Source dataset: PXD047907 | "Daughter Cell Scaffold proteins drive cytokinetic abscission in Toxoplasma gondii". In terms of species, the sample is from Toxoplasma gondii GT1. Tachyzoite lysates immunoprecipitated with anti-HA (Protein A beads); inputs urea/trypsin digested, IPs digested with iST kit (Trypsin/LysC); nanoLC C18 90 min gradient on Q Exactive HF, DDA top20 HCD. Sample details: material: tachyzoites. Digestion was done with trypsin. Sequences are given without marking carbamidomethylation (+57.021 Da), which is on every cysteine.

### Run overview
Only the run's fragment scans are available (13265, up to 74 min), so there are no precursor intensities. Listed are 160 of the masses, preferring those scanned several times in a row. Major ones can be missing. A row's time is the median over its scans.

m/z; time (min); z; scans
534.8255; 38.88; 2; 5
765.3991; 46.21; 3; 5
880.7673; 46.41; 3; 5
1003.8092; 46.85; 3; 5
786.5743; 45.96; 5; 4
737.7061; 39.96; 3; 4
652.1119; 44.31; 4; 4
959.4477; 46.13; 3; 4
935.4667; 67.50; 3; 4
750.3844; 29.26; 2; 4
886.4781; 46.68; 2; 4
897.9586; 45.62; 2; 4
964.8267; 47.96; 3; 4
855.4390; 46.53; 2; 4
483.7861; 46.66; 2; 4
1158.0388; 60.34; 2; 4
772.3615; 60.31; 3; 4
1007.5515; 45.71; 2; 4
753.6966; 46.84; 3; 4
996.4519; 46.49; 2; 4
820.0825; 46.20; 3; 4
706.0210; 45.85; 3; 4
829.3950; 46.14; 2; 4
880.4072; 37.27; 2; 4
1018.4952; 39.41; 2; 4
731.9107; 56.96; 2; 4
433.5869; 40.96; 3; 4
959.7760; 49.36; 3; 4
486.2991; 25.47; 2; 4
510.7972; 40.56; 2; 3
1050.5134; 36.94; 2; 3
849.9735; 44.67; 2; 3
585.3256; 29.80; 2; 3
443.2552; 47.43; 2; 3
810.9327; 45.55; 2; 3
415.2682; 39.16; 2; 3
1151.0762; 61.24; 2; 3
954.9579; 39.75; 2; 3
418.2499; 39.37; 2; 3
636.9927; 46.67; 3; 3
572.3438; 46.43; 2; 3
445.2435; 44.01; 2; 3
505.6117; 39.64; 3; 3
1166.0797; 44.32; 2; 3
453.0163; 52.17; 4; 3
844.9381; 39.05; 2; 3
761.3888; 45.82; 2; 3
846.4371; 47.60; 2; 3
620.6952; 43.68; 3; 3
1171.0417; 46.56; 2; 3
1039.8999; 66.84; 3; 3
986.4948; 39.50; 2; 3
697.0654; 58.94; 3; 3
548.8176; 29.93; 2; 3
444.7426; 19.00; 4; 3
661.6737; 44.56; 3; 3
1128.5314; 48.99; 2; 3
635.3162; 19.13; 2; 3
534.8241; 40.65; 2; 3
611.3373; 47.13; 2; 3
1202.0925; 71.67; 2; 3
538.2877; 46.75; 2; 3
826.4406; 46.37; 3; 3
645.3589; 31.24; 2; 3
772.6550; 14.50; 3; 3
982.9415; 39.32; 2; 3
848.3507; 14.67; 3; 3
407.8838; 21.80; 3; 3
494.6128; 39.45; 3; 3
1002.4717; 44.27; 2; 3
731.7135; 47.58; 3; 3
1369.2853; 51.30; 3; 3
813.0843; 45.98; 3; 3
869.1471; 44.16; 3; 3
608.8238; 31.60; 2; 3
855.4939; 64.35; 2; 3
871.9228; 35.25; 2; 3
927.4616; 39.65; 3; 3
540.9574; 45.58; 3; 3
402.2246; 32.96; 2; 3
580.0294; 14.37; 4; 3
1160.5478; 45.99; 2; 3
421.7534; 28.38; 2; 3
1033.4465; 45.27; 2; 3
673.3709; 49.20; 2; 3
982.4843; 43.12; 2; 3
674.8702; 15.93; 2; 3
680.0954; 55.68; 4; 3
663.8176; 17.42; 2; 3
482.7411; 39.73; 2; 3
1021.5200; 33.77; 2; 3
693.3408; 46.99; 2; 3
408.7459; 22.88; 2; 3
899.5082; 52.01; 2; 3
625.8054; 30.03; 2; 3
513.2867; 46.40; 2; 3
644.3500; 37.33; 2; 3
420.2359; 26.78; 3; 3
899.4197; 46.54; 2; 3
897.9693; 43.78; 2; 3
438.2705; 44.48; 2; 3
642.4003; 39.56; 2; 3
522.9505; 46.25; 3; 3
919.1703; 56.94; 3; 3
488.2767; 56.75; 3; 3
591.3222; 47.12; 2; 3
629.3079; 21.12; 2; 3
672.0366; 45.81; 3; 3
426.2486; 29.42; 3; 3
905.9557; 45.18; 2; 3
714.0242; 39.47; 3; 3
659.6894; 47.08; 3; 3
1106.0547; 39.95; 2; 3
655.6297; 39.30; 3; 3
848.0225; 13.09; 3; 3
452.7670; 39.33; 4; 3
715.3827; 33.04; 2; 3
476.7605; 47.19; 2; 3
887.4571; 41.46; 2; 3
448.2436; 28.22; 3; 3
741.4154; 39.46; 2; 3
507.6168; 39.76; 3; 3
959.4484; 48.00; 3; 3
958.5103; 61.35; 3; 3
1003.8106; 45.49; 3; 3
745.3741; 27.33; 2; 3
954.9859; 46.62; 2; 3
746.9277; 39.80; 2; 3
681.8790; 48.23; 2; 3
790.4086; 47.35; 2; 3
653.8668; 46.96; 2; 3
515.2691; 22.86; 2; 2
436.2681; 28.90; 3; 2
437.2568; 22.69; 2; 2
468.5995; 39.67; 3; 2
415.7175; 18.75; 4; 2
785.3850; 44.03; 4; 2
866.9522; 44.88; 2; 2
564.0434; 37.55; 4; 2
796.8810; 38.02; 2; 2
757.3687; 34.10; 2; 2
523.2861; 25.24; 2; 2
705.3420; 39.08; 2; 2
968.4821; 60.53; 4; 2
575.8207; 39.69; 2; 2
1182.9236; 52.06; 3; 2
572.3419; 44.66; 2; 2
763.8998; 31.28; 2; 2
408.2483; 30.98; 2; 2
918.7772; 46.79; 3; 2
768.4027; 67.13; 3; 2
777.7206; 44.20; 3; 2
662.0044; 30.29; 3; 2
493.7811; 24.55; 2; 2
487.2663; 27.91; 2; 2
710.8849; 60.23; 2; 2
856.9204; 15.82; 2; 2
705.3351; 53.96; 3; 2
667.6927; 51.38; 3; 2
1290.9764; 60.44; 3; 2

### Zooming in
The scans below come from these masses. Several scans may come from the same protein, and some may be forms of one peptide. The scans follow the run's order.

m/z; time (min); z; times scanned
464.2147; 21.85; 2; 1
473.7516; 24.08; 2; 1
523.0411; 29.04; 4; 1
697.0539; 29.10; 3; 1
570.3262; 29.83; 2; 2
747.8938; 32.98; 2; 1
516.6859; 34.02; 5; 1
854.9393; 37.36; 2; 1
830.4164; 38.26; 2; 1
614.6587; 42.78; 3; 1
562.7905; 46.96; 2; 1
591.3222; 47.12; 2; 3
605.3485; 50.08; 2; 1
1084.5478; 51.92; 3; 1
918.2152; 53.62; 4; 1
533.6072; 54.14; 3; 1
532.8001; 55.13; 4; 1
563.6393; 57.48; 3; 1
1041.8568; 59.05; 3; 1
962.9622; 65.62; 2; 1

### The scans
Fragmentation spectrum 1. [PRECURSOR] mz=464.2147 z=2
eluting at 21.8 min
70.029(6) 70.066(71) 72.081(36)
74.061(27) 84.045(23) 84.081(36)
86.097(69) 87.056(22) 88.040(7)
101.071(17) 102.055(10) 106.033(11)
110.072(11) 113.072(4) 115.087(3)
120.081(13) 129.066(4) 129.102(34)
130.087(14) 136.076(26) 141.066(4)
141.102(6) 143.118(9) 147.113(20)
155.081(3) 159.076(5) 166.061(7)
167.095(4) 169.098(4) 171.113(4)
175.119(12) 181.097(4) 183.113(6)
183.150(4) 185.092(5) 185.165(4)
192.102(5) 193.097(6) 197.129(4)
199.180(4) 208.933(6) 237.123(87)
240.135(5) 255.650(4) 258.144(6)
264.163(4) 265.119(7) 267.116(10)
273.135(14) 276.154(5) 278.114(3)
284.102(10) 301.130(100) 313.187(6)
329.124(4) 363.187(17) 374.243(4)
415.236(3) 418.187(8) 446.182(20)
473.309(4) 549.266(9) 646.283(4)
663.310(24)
Candidates, best first:
1) TYNWSEK [0.99]
Ion assignments: a1 (74.061), Imm-E-H2O (84.045), Imm-K-NH3 (84.081), Imm-N (87.056), Imm-E (102.055), y1-H2O (129.102), y1-NH3 (130.087), Imm-Y (136.076), y1 (147.113), a2 (237.123), y2-H2O (258.144), b2 (265.119), y2 (276.154), y3 (363.187), y4 (549.266), y5-NH3 (646.283), y5 (663.310)

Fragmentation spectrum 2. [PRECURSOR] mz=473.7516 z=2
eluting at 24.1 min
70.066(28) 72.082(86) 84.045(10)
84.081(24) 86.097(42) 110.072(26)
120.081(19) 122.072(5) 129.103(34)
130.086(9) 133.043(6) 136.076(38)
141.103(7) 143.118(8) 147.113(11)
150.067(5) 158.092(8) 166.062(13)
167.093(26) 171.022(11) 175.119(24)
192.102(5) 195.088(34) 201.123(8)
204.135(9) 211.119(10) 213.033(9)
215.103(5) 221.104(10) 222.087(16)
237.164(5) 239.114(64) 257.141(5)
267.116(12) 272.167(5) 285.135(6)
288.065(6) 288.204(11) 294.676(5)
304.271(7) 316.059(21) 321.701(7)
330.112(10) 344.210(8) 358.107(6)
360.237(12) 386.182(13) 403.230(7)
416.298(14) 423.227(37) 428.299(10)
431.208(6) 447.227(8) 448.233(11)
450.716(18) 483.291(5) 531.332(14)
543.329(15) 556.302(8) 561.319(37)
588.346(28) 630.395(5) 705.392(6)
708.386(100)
Candidates, best first:
1) THFLCIR [0.99]
Ion assignments: Imm-L/I (86.097), Imm-H (110.072), Imm-F (120.081), Imm-C(cam) (133.043), y1-NH3 (158.092), y1 (175.119), a2 (211.119), b2-H2O (221.104), b2 (239.114), y2 (288.204), b3 (386.182), y6++ (423.227), y3-NH3 (431.208), y3 (448.233), y4 (561.319), y5 (708.386)

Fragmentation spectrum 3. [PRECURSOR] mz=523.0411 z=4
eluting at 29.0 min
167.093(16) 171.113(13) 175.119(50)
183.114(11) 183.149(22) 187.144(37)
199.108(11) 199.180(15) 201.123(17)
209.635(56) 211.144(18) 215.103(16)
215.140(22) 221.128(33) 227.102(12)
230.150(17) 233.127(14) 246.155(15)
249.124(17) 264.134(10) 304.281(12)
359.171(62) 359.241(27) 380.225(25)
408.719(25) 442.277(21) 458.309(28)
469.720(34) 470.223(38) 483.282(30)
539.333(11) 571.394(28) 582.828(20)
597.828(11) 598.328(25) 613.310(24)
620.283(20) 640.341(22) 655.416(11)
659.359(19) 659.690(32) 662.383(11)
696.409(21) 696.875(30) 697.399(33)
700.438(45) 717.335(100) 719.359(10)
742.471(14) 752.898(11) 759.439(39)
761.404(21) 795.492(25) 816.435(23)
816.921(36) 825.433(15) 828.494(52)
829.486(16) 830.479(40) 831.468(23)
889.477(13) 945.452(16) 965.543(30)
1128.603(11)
Candidates, best first:
1) LPTKQELDAQHQELVLAR [0.99]
Ion assignments: y1 (175.119), a2 (183.149), b2 (211.144), y2 (246.155), y3 (359.241), y4 (458.309), y8++ (483.282), y5 (571.394), y10++ (582.828), y11++ (640.341), y17+++ (659.359), y17+++ M+1 (659.690), y12++ (696.875), y6 (700.438), y13-NH3++ (752.898), y13++ (761.404), y14-NH3++ (816.921), y14++ (825.433), y7 (828.494), y15++ (889.477), y8 (965.543)

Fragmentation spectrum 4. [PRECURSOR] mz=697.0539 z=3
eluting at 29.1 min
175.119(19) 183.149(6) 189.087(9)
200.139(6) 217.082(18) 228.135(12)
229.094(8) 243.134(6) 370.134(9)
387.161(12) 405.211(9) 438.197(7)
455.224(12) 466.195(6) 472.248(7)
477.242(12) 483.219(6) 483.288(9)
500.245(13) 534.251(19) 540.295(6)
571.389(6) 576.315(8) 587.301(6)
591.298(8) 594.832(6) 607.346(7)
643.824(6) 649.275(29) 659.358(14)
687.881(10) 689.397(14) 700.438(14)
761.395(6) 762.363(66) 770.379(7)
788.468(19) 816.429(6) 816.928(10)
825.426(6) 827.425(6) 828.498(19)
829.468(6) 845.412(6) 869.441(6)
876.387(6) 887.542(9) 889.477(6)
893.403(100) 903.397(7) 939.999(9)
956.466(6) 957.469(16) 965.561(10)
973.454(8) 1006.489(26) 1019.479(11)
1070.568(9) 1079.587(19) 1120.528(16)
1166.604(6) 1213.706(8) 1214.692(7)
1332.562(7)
Same neutral mass as scan 3, at another charge and at about the same time. Recurring here: scan 3's y6, y7, y8, y8++, y13++, y14++, y15++ and y17+++.
Candidates, best first:
1) LPTKQELDAQHQELVLAR [0.99]
Ion assignments: y1 (175.119), a2 (183.149), y8++ (483.288), y5 (571.389), y17+++ (659.358), y12-H2O++ (687.881), y6 (700.438), y13++ (761.395), b14++ (816.429), y14-NH3++ (816.928), y14++ (825.426), y7 (828.498), y15++ (889.477), y16++ (939.999), y8 (965.561)
Likely co-fragmented peptide: ASNNLMLDETER/2 at m/z 696.83, with b4 (387.161), y3 (405.211), b5 (500.245), y4 (534.251), y5 (649.275), y6 (762.363), y7 (893.403), y8 (1006.489), y9 (1120.528)

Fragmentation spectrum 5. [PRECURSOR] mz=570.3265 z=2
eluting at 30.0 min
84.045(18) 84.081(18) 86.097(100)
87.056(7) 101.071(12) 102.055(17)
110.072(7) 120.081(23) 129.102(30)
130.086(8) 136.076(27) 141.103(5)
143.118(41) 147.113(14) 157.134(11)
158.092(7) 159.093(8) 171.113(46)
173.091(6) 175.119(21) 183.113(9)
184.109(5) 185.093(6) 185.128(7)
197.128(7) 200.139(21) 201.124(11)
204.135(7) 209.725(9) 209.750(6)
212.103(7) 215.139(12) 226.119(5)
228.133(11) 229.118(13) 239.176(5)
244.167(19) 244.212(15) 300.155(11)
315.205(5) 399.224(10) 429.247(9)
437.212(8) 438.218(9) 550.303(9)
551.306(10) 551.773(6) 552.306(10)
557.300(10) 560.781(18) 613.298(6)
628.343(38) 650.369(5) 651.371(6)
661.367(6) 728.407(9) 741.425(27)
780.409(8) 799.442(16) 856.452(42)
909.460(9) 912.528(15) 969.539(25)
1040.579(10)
Candidates, best first:
1) VALDLAQNAPK [0.99]
Ion assignments: Imm-Q-NH3 (84.045), Imm-K-NH3 (84.081), Imm-L/I (86.097), Imm-N (87.056), Imm-Q (101.071), y1-H2O (129.102), y1-NH3 (130.086), a2 (143.118), y1 (147.113), internal AL-CO (157.134), b2 (171.113), internal AL (185.128), internal LD-CO (201.124), internal LD (229.118), y2 (244.167), internal ALD (300.155), y3 (315.205), b4 (399.224), y4 (429.247), y5 (557.300), y6 (628.343), y7 (741.425), y8 (856.452), y9 (969.539), y10 (1040.579)

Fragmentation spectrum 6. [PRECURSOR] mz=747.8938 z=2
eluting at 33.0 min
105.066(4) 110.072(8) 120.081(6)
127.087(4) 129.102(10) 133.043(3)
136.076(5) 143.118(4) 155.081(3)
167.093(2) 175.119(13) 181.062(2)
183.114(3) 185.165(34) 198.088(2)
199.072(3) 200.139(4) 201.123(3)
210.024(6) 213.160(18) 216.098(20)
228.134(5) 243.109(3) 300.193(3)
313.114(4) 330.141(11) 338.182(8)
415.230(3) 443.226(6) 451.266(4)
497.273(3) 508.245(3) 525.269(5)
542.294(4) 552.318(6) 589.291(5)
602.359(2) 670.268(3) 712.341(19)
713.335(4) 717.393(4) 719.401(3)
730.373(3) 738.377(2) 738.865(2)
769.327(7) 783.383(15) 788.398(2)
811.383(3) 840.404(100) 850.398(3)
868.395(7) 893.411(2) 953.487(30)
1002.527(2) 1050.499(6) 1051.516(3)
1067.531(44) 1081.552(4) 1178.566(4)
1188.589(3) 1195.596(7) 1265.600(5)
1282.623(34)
Candidates, best first:
1) LVSQNLGACTLYR [0.99]
Ion assignments: Imm-C(cam) (133.043), Imm-Y (136.076), y1 (175.119), a2 (185.165), internal SQ-H2O (198.088), internal NL-CO (200.139), b2 (213.160), internal SQ (216.098), internal NL (228.134), internal QN (243.109), b3 (300.193), internal SQN (330.141), y2 (338.182), internal SQNL (443.226), y3 (451.266), b5-NH3 (525.269), b5 (542.294), y4 (552.318), y10-H2O++ (589.291), y5 (712.341), y6 (783.383), y7 (840.404), y8 (953.487), y9-NH3 (1050.499), y9 (1067.531), y10-NH3 (1178.566), y10 (1195.596), y11-NH3 (1265.600), y11 (1282.623)

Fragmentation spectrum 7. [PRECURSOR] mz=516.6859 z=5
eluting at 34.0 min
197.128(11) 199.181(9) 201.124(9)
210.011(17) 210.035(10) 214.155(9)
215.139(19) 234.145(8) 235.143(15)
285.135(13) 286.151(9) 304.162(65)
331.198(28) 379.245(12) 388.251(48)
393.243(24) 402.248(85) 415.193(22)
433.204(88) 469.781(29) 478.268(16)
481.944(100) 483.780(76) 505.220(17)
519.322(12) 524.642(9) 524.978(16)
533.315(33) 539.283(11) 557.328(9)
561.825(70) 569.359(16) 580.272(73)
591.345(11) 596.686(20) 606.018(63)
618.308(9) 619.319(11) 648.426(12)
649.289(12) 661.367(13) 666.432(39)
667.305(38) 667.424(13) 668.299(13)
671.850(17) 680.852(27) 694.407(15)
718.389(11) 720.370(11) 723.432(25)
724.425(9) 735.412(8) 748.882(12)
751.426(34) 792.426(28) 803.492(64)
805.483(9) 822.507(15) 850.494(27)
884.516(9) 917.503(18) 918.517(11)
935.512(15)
Candidates, best first:
1) LIRPVSHYVGPPVRPFPSFEER [0.99]
Ion assignments: internal PV (197.128), a2 (199.181), y2-H2O (286.151), y2 (304.162), b7-H2O++ (393.243), b7++ (402.248), y3-H2O (415.193), y3 (433.204), b8++ (483.780), b14+++ (524.642), b14+++ M+1 (524.978), b9++ (533.315), b10++ (561.825), y4 (580.272), b16+++ (606.018), b6-H2O (648.426), y5-H2O (649.289), b6 (666.432), y5 (667.305), y11-H2O++ (671.850), y11++ (680.852), internal PPVRPF (694.407), y12-H2O++ (720.370), y13-H2O++ (748.882), b7 (803.492)

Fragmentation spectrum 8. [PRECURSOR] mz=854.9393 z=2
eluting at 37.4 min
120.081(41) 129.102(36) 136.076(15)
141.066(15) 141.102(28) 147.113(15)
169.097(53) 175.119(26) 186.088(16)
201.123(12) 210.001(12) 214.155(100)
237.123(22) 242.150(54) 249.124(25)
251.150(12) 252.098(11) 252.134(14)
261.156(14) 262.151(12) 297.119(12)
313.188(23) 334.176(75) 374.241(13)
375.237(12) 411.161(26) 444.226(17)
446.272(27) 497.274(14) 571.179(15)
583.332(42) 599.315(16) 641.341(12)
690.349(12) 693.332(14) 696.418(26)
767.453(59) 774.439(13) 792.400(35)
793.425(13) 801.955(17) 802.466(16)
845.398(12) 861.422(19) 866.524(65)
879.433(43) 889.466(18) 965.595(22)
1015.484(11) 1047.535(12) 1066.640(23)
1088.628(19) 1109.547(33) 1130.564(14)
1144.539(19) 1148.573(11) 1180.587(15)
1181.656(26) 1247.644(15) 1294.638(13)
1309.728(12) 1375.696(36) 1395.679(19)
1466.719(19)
Candidates, best first:
1) HLVDNNVSPATVQPAF [0.99]
Ion assignments: Imm-F (120.081), y2 (237.123), b2 (251.150), y3 (334.176), y4-H2O (444.226), internal PATVQ (497.274), b6 (693.332), b7 (792.400), b8-H2O (861.422), b8 (879.433), b11 (1148.573), b12 (1247.644), b13 (1375.696)

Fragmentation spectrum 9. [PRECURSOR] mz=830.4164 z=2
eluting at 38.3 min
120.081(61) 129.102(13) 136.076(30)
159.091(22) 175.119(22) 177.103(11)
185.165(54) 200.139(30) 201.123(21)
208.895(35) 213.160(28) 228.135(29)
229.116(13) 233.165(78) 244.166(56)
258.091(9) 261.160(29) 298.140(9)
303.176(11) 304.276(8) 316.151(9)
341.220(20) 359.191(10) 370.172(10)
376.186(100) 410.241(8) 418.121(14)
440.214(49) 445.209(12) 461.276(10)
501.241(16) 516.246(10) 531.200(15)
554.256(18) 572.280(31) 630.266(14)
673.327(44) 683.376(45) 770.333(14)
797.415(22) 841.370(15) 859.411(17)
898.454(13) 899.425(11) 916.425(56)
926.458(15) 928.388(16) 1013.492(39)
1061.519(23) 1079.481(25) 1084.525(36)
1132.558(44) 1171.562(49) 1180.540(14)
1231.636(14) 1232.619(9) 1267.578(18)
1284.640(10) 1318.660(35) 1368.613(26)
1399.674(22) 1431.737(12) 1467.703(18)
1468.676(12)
Candidates, best first:
1) FIDLSASENPNLDPK [0.99]
Ion assignments: Imm-F (120.081), y1-H2O (129.102), a2 (233.165), y2 (244.166), b2 (261.160), internal DLS-H2O (298.140), internal DLS (316.151), y3 (359.191), b3 (376.186), internal PNLD (440.214), y6 (683.376), y7 (797.415), y8 (926.458), y9 (1013.492), y10 (1084.525), y11 (1171.562), y12 (1284.640), y13 (1399.674)

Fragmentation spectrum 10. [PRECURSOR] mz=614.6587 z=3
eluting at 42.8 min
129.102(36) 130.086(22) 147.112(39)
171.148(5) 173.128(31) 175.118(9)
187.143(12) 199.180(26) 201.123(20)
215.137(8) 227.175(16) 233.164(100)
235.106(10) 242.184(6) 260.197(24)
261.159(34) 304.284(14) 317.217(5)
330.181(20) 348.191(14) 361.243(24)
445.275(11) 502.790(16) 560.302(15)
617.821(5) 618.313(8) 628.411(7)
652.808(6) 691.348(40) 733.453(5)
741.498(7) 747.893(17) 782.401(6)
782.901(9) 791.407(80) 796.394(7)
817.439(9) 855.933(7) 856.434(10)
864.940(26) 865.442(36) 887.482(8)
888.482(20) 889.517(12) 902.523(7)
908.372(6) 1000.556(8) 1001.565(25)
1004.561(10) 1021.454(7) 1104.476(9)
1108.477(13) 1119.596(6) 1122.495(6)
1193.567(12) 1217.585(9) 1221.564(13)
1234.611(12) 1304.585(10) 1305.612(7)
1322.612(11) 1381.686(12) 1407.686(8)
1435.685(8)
Candidates, best first:
1) IFSLFDDDRTGTITLK [0.99]
Ion assignments: y1-H2O (129.102), y1-NH3 (130.086), y1 (147.112), internal SL-CO (173.128), internal TI-CO (187.143), internal SL (201.123), internal TI (215.137), a2 (233.164), internal FS (235.106), y2-H2O (242.184), y2 (260.197), b2 (261.159), b3-H2O (330.181), b3 (348.191), y3 (361.243), y8++ (445.275), y9++ (502.790), y10++ (560.302), y11++ (617.821), y12++ (691.348), y13++ (747.893), y14-H2O++ (782.401), y14-H2O++ M+1 (782.901), y14++ (791.407), y15-H2O++ (855.933), y15-NH3++ (856.434), y15++ (864.940), y15++ M+1 (865.442), y9 (1004.561), y10 (1119.596), y11-NH3 (1217.585), y11 (1234.611), y12 (1381.686)

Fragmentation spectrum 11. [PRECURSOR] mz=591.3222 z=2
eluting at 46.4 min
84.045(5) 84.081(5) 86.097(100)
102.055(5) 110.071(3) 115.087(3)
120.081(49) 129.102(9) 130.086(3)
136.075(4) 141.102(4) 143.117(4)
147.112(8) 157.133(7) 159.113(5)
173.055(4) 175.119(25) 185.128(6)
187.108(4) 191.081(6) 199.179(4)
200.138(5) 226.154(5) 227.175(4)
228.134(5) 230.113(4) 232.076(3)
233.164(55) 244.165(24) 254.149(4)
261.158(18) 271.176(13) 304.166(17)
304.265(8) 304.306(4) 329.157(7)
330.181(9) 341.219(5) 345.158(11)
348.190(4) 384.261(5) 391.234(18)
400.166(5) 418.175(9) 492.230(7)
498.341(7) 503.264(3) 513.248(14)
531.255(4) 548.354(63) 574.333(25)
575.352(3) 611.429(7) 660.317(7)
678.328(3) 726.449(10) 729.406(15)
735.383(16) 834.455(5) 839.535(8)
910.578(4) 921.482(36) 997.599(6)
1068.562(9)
Candidates, best first:
1) IFSVCALFPK [0.99]
Ion assignments: Imm-K-NH3 (84.081), Imm-L/I (86.097), Imm-F (120.081), y1-H2O (129.102), y1-NH3 (130.086), y1 (147.112), internal AL-CO (157.133), internal SV-CO (159.113), internal AL (185.128), internal SV (187.108), y2-H2O (226.154), internal CA (232.076), a2 (233.164), y2 (244.165), b2 (261.158), b3-H2O (330.181), internal CAL (345.158), b3 (348.190), y3 (391.234), internal SVCA (418.175), y5 (575.352), b6-H2O (660.317), b6 (678.328), y6 (735.383), y7 (834.455), y8 (921.482), y9 (1068.562)

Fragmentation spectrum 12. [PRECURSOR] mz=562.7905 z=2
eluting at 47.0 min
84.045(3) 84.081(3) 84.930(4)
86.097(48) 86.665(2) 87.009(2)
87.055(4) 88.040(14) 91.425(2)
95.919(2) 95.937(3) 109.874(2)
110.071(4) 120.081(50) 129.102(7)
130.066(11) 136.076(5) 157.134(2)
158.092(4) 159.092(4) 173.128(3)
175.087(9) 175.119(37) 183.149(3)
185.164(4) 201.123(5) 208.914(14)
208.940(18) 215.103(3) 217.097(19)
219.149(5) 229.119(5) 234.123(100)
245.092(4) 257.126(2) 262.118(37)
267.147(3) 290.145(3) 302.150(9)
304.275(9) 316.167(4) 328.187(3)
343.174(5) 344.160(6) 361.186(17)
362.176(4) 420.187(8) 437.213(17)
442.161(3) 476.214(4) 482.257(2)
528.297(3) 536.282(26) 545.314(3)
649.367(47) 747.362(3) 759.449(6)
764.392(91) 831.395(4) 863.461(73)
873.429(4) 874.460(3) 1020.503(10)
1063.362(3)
Candidates, best first:
1) NFVDIVFDR [0.99]
Ion assignments: Imm-L/I (86.097), a1 (87.055), Imm-D (88.040), Imm-F (120.081), y1-NH3 (158.092), y1 (175.119), internal DI-CO (201.123), internal VD (215.103), internal DI (229.119), a2 (234.123), b2-NH3 (245.092), b2 (262.118), y2 (290.145), internal VDI (328.187), b3-H2O (343.174), b3-NH3 (344.160), b3 (361.186), y3-NH3 (420.187), y3 (437.213), b4 (476.214), y4 (536.282), y5 (649.367), y6-NH3 (747.362), y6 (764.392), y7 (863.461)

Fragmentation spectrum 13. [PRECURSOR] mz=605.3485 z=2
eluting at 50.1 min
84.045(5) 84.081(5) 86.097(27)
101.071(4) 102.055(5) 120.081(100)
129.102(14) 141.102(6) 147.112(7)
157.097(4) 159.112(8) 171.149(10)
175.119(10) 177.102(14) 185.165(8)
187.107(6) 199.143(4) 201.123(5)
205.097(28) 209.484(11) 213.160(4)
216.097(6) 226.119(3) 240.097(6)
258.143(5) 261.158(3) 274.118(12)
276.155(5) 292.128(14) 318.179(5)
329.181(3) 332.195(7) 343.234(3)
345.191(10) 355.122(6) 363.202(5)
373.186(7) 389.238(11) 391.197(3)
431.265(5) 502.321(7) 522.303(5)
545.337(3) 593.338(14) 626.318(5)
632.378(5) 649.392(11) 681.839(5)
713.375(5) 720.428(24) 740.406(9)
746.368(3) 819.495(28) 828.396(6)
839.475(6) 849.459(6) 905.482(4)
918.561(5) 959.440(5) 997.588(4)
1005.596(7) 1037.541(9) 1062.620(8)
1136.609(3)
Candidates, best first:
1) FGSVVAFLLEK [0.99]
Ion assignments: Imm-E-H2O (84.045), Imm-K-NH3 (84.081), Imm-L/I (86.097), Imm-E (102.055), Imm-F (120.081), y1-H2O (129.102), y1 (147.112), internal SV-CO (159.112), internal VV-CO (171.149), a2 (177.102), internal SV (187.107), internal VV (199.143), b2 (205.097), y2-H2O (258.143), internal FL (261.158), b3-H2O (274.118), y2 (276.155), b3 (292.128), internal VAF (318.179), internal AFL (332.195), a4 (363.202), b4-H2O (373.186), y3 (389.238), b4 (391.197), internal VAFL (431.265), y4 (502.321), y5 (649.392), y6 (720.428), y7 (819.495), y8 (918.561), y9 (1005.596), y10 (1062.620)

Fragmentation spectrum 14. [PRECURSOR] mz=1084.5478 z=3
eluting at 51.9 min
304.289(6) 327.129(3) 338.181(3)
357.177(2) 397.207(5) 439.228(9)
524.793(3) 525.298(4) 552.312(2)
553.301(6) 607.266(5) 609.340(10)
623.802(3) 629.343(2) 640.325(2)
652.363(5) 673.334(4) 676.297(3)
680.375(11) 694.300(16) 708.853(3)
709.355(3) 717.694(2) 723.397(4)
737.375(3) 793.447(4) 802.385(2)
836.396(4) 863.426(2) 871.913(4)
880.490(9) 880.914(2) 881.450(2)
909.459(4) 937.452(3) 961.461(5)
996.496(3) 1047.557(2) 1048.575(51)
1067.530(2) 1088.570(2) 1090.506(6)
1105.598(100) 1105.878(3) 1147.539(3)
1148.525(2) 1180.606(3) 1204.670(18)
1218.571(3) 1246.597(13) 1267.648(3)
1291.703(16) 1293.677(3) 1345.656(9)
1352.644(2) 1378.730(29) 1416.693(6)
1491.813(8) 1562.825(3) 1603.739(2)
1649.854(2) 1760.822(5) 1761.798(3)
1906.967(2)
Candidates, best first:
1) KDSEFSPGLEGVVAGESAISSVGPASLAGLTYR [0.99]
Ion assignments: y2 (338.181), internal GLEG (357.177), internal PGLE (397.207), y3 (439.228), y10++ (524.793), y10++ M+1 (525.298), y4 (552.312), y11++ (553.301), b5 (607.266), y5 (609.340), b12++ (623.802), b13++ (673.334), b6-H2O (676.297), y6 (680.375), b6 (694.300), b14++ (708.853), b14++ M+1 (709.355), b15++ (737.375), y7 (793.447), b17-H2O++ (836.396), b18-H2O++ (871.913), y8 (880.490), b18++ (880.914), y18-NH3++ (881.450), y19-H2O++ (909.459), b19++ (937.452), b9 (961.461), y10 (1048.575), y11-NH3 (1088.570), b10 (1090.506), y11 (1105.598), b11 (1147.539), y12 (1204.670), b12 (1246.597), y13 (1291.703), b13 (1345.656), y14 (1378.730), b14 (1416.693), y15 (1491.813), y16 (1562.825), y17 (1649.854), b18 (1760.822), y20 (1906.967)

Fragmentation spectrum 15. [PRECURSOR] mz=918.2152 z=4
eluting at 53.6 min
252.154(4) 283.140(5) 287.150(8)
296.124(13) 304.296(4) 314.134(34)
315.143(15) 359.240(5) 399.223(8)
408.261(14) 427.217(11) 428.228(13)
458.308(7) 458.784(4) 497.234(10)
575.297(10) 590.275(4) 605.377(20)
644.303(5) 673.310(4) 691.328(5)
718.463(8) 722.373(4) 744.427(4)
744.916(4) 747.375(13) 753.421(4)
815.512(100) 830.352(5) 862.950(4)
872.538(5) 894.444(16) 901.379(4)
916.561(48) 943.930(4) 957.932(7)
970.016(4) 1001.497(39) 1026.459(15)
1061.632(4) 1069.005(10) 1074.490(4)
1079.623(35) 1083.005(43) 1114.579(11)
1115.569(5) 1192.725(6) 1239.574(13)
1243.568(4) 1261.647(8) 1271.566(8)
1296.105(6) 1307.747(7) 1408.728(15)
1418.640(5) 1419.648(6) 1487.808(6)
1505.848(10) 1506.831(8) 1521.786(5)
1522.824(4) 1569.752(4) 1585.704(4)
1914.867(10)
Candidates, best first:
1) HLPANVDFPCALAYHQCGIPTDLYTPLFVLAR [0.90]
Ion assignments: internal PAN (283.140), internal PTD-H2O (296.124), internal PTD (314.134), y3 (359.240), y7++ (408.261), internal IPTD (427.217), y4 (458.308), y8++ (458.784), internal PANVD (497.234), y5 (605.377), internal PANVDF (644.303), internal PTDLYT (691.328), y6 (718.463), y13-H2O++ (744.427), y13-NH3++ (744.916), b7 (747.375), y13++ (753.421), y7 (815.512), b8 (894.444), y8 (916.561), b18++ (1026.459), b19-NH3++ (1074.490), y9 (1079.623), b19++ (1083.005), y10 (1192.725), b22++ (1239.574), b23++ (1296.105), y11 (1307.747), b25-NH3++ (1419.648), y13-H2O (1487.808), y13 (1505.848), b14 (1569.752)

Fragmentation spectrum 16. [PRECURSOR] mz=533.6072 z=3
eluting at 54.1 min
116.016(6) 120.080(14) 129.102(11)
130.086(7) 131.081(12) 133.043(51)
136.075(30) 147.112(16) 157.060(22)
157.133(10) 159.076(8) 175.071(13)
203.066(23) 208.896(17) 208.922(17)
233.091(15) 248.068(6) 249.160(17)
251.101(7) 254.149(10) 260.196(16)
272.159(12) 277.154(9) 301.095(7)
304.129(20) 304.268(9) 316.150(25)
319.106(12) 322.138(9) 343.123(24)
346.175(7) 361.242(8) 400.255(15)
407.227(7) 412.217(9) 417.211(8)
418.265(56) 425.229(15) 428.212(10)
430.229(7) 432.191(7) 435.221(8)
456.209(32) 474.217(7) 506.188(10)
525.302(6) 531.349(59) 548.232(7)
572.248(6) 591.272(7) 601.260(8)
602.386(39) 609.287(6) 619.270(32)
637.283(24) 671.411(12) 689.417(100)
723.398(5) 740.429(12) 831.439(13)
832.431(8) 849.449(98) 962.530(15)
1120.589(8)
Candidates, best first:
1) SDIYSAICSAIGTLK [0.99]
Ion assignments: y1-H2O (129.102), y1-NH3 (130.086), internal SA-CO (131.081), Imm-C(cam) (133.043), Imm-Y (136.075), y1 (147.112), internal SA (159.076), a2 (175.071), b2 (203.066), internal YS-H2O (233.091), internal CS (248.068), internal IY-CO (249.160), internal YS (251.101), internal SAI-H2O (254.149), y2 (260.196), internal SAI (272.159), internal IY (277.154), internal CSA-H2O (301.095), internal YSA-H2O (304.129), b3 (316.150), internal CSA (319.106), internal YSA (322.138), y3 (361.242), y4-H2O (400.255), y4 (418.265), y8++ (425.229), internal SAIC (432.191), internal IYSA (435.221), y5 (531.349), b5-H2O (548.232), y6 (602.386), a6 (609.287), b6-H2O (619.270), b6 (637.283), y7-H2O (671.411), y7 (689.417), y8-H2O (831.439), y8 (849.449), y9 (962.530)

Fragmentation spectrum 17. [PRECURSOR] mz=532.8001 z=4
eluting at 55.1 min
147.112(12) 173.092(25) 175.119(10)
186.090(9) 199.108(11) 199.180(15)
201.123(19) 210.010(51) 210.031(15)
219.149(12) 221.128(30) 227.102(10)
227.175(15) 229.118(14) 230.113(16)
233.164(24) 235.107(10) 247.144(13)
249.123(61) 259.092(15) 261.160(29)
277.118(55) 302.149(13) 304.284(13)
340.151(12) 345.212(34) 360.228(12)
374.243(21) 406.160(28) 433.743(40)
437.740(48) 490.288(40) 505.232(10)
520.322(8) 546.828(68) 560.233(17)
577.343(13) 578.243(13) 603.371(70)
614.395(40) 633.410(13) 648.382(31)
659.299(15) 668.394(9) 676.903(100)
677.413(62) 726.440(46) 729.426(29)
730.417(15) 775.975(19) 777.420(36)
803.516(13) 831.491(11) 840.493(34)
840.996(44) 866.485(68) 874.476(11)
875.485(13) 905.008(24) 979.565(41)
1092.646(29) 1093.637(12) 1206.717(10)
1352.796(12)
Candidates, best first:
1) ATFEEVVFLLLHDRLPTK [0.99]
Ion assignments: y1 (147.112), b2 (173.092), internal PT (199.108), internal LL-CO (199.180), internal EV-CO (201.123), internal VF-CO (219.149), internal TF-CO (221.128), internal LL (227.175), internal EV (229.118), internal FL-CO (233.164), internal VF (247.144), internal TF (249.123), internal EE (259.092), internal FL (261.160), internal FE (277.118), b3-H2O (302.149), y3 (345.212), internal VFL (360.228), internal FLL (374.243), internal FEE (406.160), y7++ (433.743), y8++ (490.288), y9++ (546.828), b5-H2O (560.233), b5 (578.243), y10++ (603.371), y5 (614.395), b6-H2O (659.299), y11-NH3++ (668.394), y11++ (676.903), y12++ (726.440), y6 (729.426), y13++ (775.975), y14-H2O++ (831.491), y14++ (840.493), y14++ M+1 (840.996), y7 (866.485), y15++ (905.008), y8 (979.565), y9 (1092.646), y11 (1352.796)

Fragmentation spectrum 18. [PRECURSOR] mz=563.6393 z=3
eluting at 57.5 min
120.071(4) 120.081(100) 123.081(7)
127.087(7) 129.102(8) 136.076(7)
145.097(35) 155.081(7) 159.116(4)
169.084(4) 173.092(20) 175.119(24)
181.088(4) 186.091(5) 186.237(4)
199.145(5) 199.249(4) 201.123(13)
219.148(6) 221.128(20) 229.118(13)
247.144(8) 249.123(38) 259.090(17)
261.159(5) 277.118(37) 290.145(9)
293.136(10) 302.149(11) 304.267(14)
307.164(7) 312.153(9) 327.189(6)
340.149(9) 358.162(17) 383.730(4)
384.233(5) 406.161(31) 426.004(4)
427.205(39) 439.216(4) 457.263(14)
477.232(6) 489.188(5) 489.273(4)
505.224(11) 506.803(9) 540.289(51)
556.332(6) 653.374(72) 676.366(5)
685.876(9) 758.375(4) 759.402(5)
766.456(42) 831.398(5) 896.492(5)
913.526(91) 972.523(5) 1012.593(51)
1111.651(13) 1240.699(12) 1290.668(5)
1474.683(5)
Relative to scan 17, the neutral mass is about 439.28 Da lighter. Shared peaks include that scan's b2. Shifted by that mass: that scan's y5 to 175.119 (y1 here), y6 to 290.145 (y2 here), y7 to 427.205 (y3 here), y8 to 540.289 (y4 here), y9 to 653.374 (y5 here).
Candidates, best first:
1) ATFEEVVFLLLHDR [0.99]
Ion assignments: Imm-F (120.081), a2 (145.097), b2-H2O (155.081), b2 (173.092), y1 (175.119), internal VV (199.145), internal EV-CO (201.123), internal VF-CO (219.148), internal TF-CO (221.128), internal EV (229.118), internal VF (247.144), internal TF (249.123), internal EE (259.090), internal FL (261.159), internal FE (277.118), y2 (290.145), b3-H2O (302.149), y5++ (327.189), internal EEV-H2O (340.149), internal EEV (358.162), y6++ (383.730), internal FEE (406.161), y3 (427.205), y7++ (457.263), y8++ (506.803), y4 (540.289), y9++ (556.332), y5 (653.374), y11-H2O++ (676.366), b7-H2O (758.375), y6 (766.456), y7-NH3 (896.492), y7 (913.526), y8 (1012.593), y9 (1111.651), y10 (1240.699)

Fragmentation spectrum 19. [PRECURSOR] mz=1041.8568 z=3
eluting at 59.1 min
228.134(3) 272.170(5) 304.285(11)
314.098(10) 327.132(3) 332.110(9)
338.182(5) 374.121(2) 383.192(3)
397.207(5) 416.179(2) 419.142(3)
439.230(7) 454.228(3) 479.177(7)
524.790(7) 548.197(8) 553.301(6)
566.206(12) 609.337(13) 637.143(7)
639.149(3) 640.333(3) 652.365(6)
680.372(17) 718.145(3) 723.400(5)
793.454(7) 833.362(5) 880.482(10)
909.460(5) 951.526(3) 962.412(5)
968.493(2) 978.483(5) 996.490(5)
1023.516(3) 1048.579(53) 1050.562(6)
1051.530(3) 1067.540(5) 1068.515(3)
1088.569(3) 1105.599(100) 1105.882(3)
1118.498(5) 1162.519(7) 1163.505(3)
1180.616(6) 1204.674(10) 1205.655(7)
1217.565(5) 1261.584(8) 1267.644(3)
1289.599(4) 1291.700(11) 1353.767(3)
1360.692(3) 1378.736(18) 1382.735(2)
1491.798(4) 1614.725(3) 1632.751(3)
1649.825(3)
Relative to scan 14, the neutral mass is about 128.07 Da lighter. The peaks in common include scan 14's y10, y10++, y11, y11++, y12, y13, y14 and y15. Moved by the same mass: scan 14's b10 to 962.412 (b9 here), b13 to 1217.565 (b12 here), b18 to 1632.751 (b17 here).
Candidates, best first:
1) DSEFSPGLEGVVAGESAISSVGPASLAGLTYR [0.99]
Ion assignments: internal VAG (228.134), b3-H2O (314.098), b3 (332.110), y2 (338.182), internal PGLE (397.207), y3 (439.230), internal PGLEG (454.228), b4 (479.177), y10++ (524.790), b5-H2O (548.197), y11++ (553.301), b5 (566.206), y5 (609.337), y6 (680.372), y7 (793.454), b8 (833.362), y8 (880.482), y19-H2O++ (909.460), y9 (951.526), b9 (962.412), y10 (1048.579), y11-NH3 (1088.569), y11 (1105.599), b11 (1118.498), y12 (1204.674), b12 (1217.565), y13 (1291.700), y14 (1378.736), y15 (1491.798), b17-H2O (1614.725), b17 (1632.751)

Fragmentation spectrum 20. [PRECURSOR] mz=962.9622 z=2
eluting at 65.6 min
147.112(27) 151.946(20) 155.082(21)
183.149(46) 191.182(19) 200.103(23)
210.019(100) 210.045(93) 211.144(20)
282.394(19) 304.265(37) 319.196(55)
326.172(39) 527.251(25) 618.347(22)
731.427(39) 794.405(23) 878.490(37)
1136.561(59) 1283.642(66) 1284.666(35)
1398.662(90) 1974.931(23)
Candidates, best first:
1) DSGGPIDFEEFLDAITAK [0.90]
Ion assignments: y1 (147.112), internal GP (155.082), internal PI-CO (183.149), internal PI (211.144), y3 (319.196), b6 (527.251), y6 (618.347), y7 (731.427), y8 (878.490), y10 (1136.561), y11 (1283.642), y12 (1398.662)

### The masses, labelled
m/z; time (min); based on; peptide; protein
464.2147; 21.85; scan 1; TYNWSEK; Ribosomal protein L37 (A0A125YUV0)
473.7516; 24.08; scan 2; THFLCIR; Ribosomal protein L37 (A0A125YUV0)
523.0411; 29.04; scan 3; LPTKQELDAQHQELVLAR; Citrate synthase (S7WDG5)
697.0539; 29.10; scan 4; LPTKQELDAQHQELVLAR; Citrate synthase (S7WDG5)
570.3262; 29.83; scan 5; VALDLAQNAPK; Citrate synthase (S7WDG5)
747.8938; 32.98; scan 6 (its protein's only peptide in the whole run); LVSQNLGACTLYR; asparaginase (S7UQK9) (rests on one peptide)
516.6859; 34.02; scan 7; LIRPVSHYVGPPVRPFPSFEER; Citrate synthase (S7WDG5)
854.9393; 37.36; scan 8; HLVDNNVSPATVQPAF; Myosin-A (O00934)
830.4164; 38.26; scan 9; FIDLSASENPNLDPK; Myosin-A (O00934)
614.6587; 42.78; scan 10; IFSLFDDDRTGTITLK; Centrin 2 (S7V0C6)
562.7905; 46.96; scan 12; NFVDIVFDR; Myosin-A (O00934)
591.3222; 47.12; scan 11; IFSVCALFPK; rop17
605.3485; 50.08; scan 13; FGSVVAFLLEK; Myosin-A (O00934)
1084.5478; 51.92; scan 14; KDSEFSPGLEGVVAGESAISSVGPASLAGLTYR; Citrate synthase (S7WDG5)
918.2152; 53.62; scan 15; HLPANVDFPCALAYHQCGIPTDLYTPLFVLAR; Citrate synthase (S7WDG5)
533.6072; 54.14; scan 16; SDIYSAICSAIGTLK; Citrate synthase (S7WDG5)
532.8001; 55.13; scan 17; ATFEEVVFLLLHDRLPTK; Citrate synthase (S7WDG5)
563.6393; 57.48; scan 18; ATFEEVVFLLLHDR; Citrate synthase (S7WDG5)
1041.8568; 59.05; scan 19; DSEFSPGLEGVVAGESAISSVGPASLAGLTYR; Citrate synthase (S7WDG5)
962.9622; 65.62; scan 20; DSGGPIDFEEFLDAITAK; Centrin 2 (S7V0C6)

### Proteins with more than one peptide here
- Scans 1 and 2: 2 peptides of Ribosomal protein L37 (TGGT1_239330, A0A125YUV0). These scans cover residues 18-24 and 49-55 of its 98 residues.
- Scans 3, 4, 5, 7, 14, 15, 16, 17, 18 and 19: 9 peptides of Citrate synthase (TGGT1_263130, S7WDG5). These scans cover residues 228-260, 271-302, 433-447, 506-516, 537-568 and 585-606 of its 620 residues.
- Scans 8, 9, 12 and 13: 4 peptides of Myosin-A (O00934). These scans cover residues 266-276, 498-506, 720-734 and 816-831 of its 831 residues.
- Scans 10 and 20: 2 peptides of Centrin 2 (TGGT1_250340, S7V0C6). These scans cover residues 77-94 and 107-122 of its 170 residues.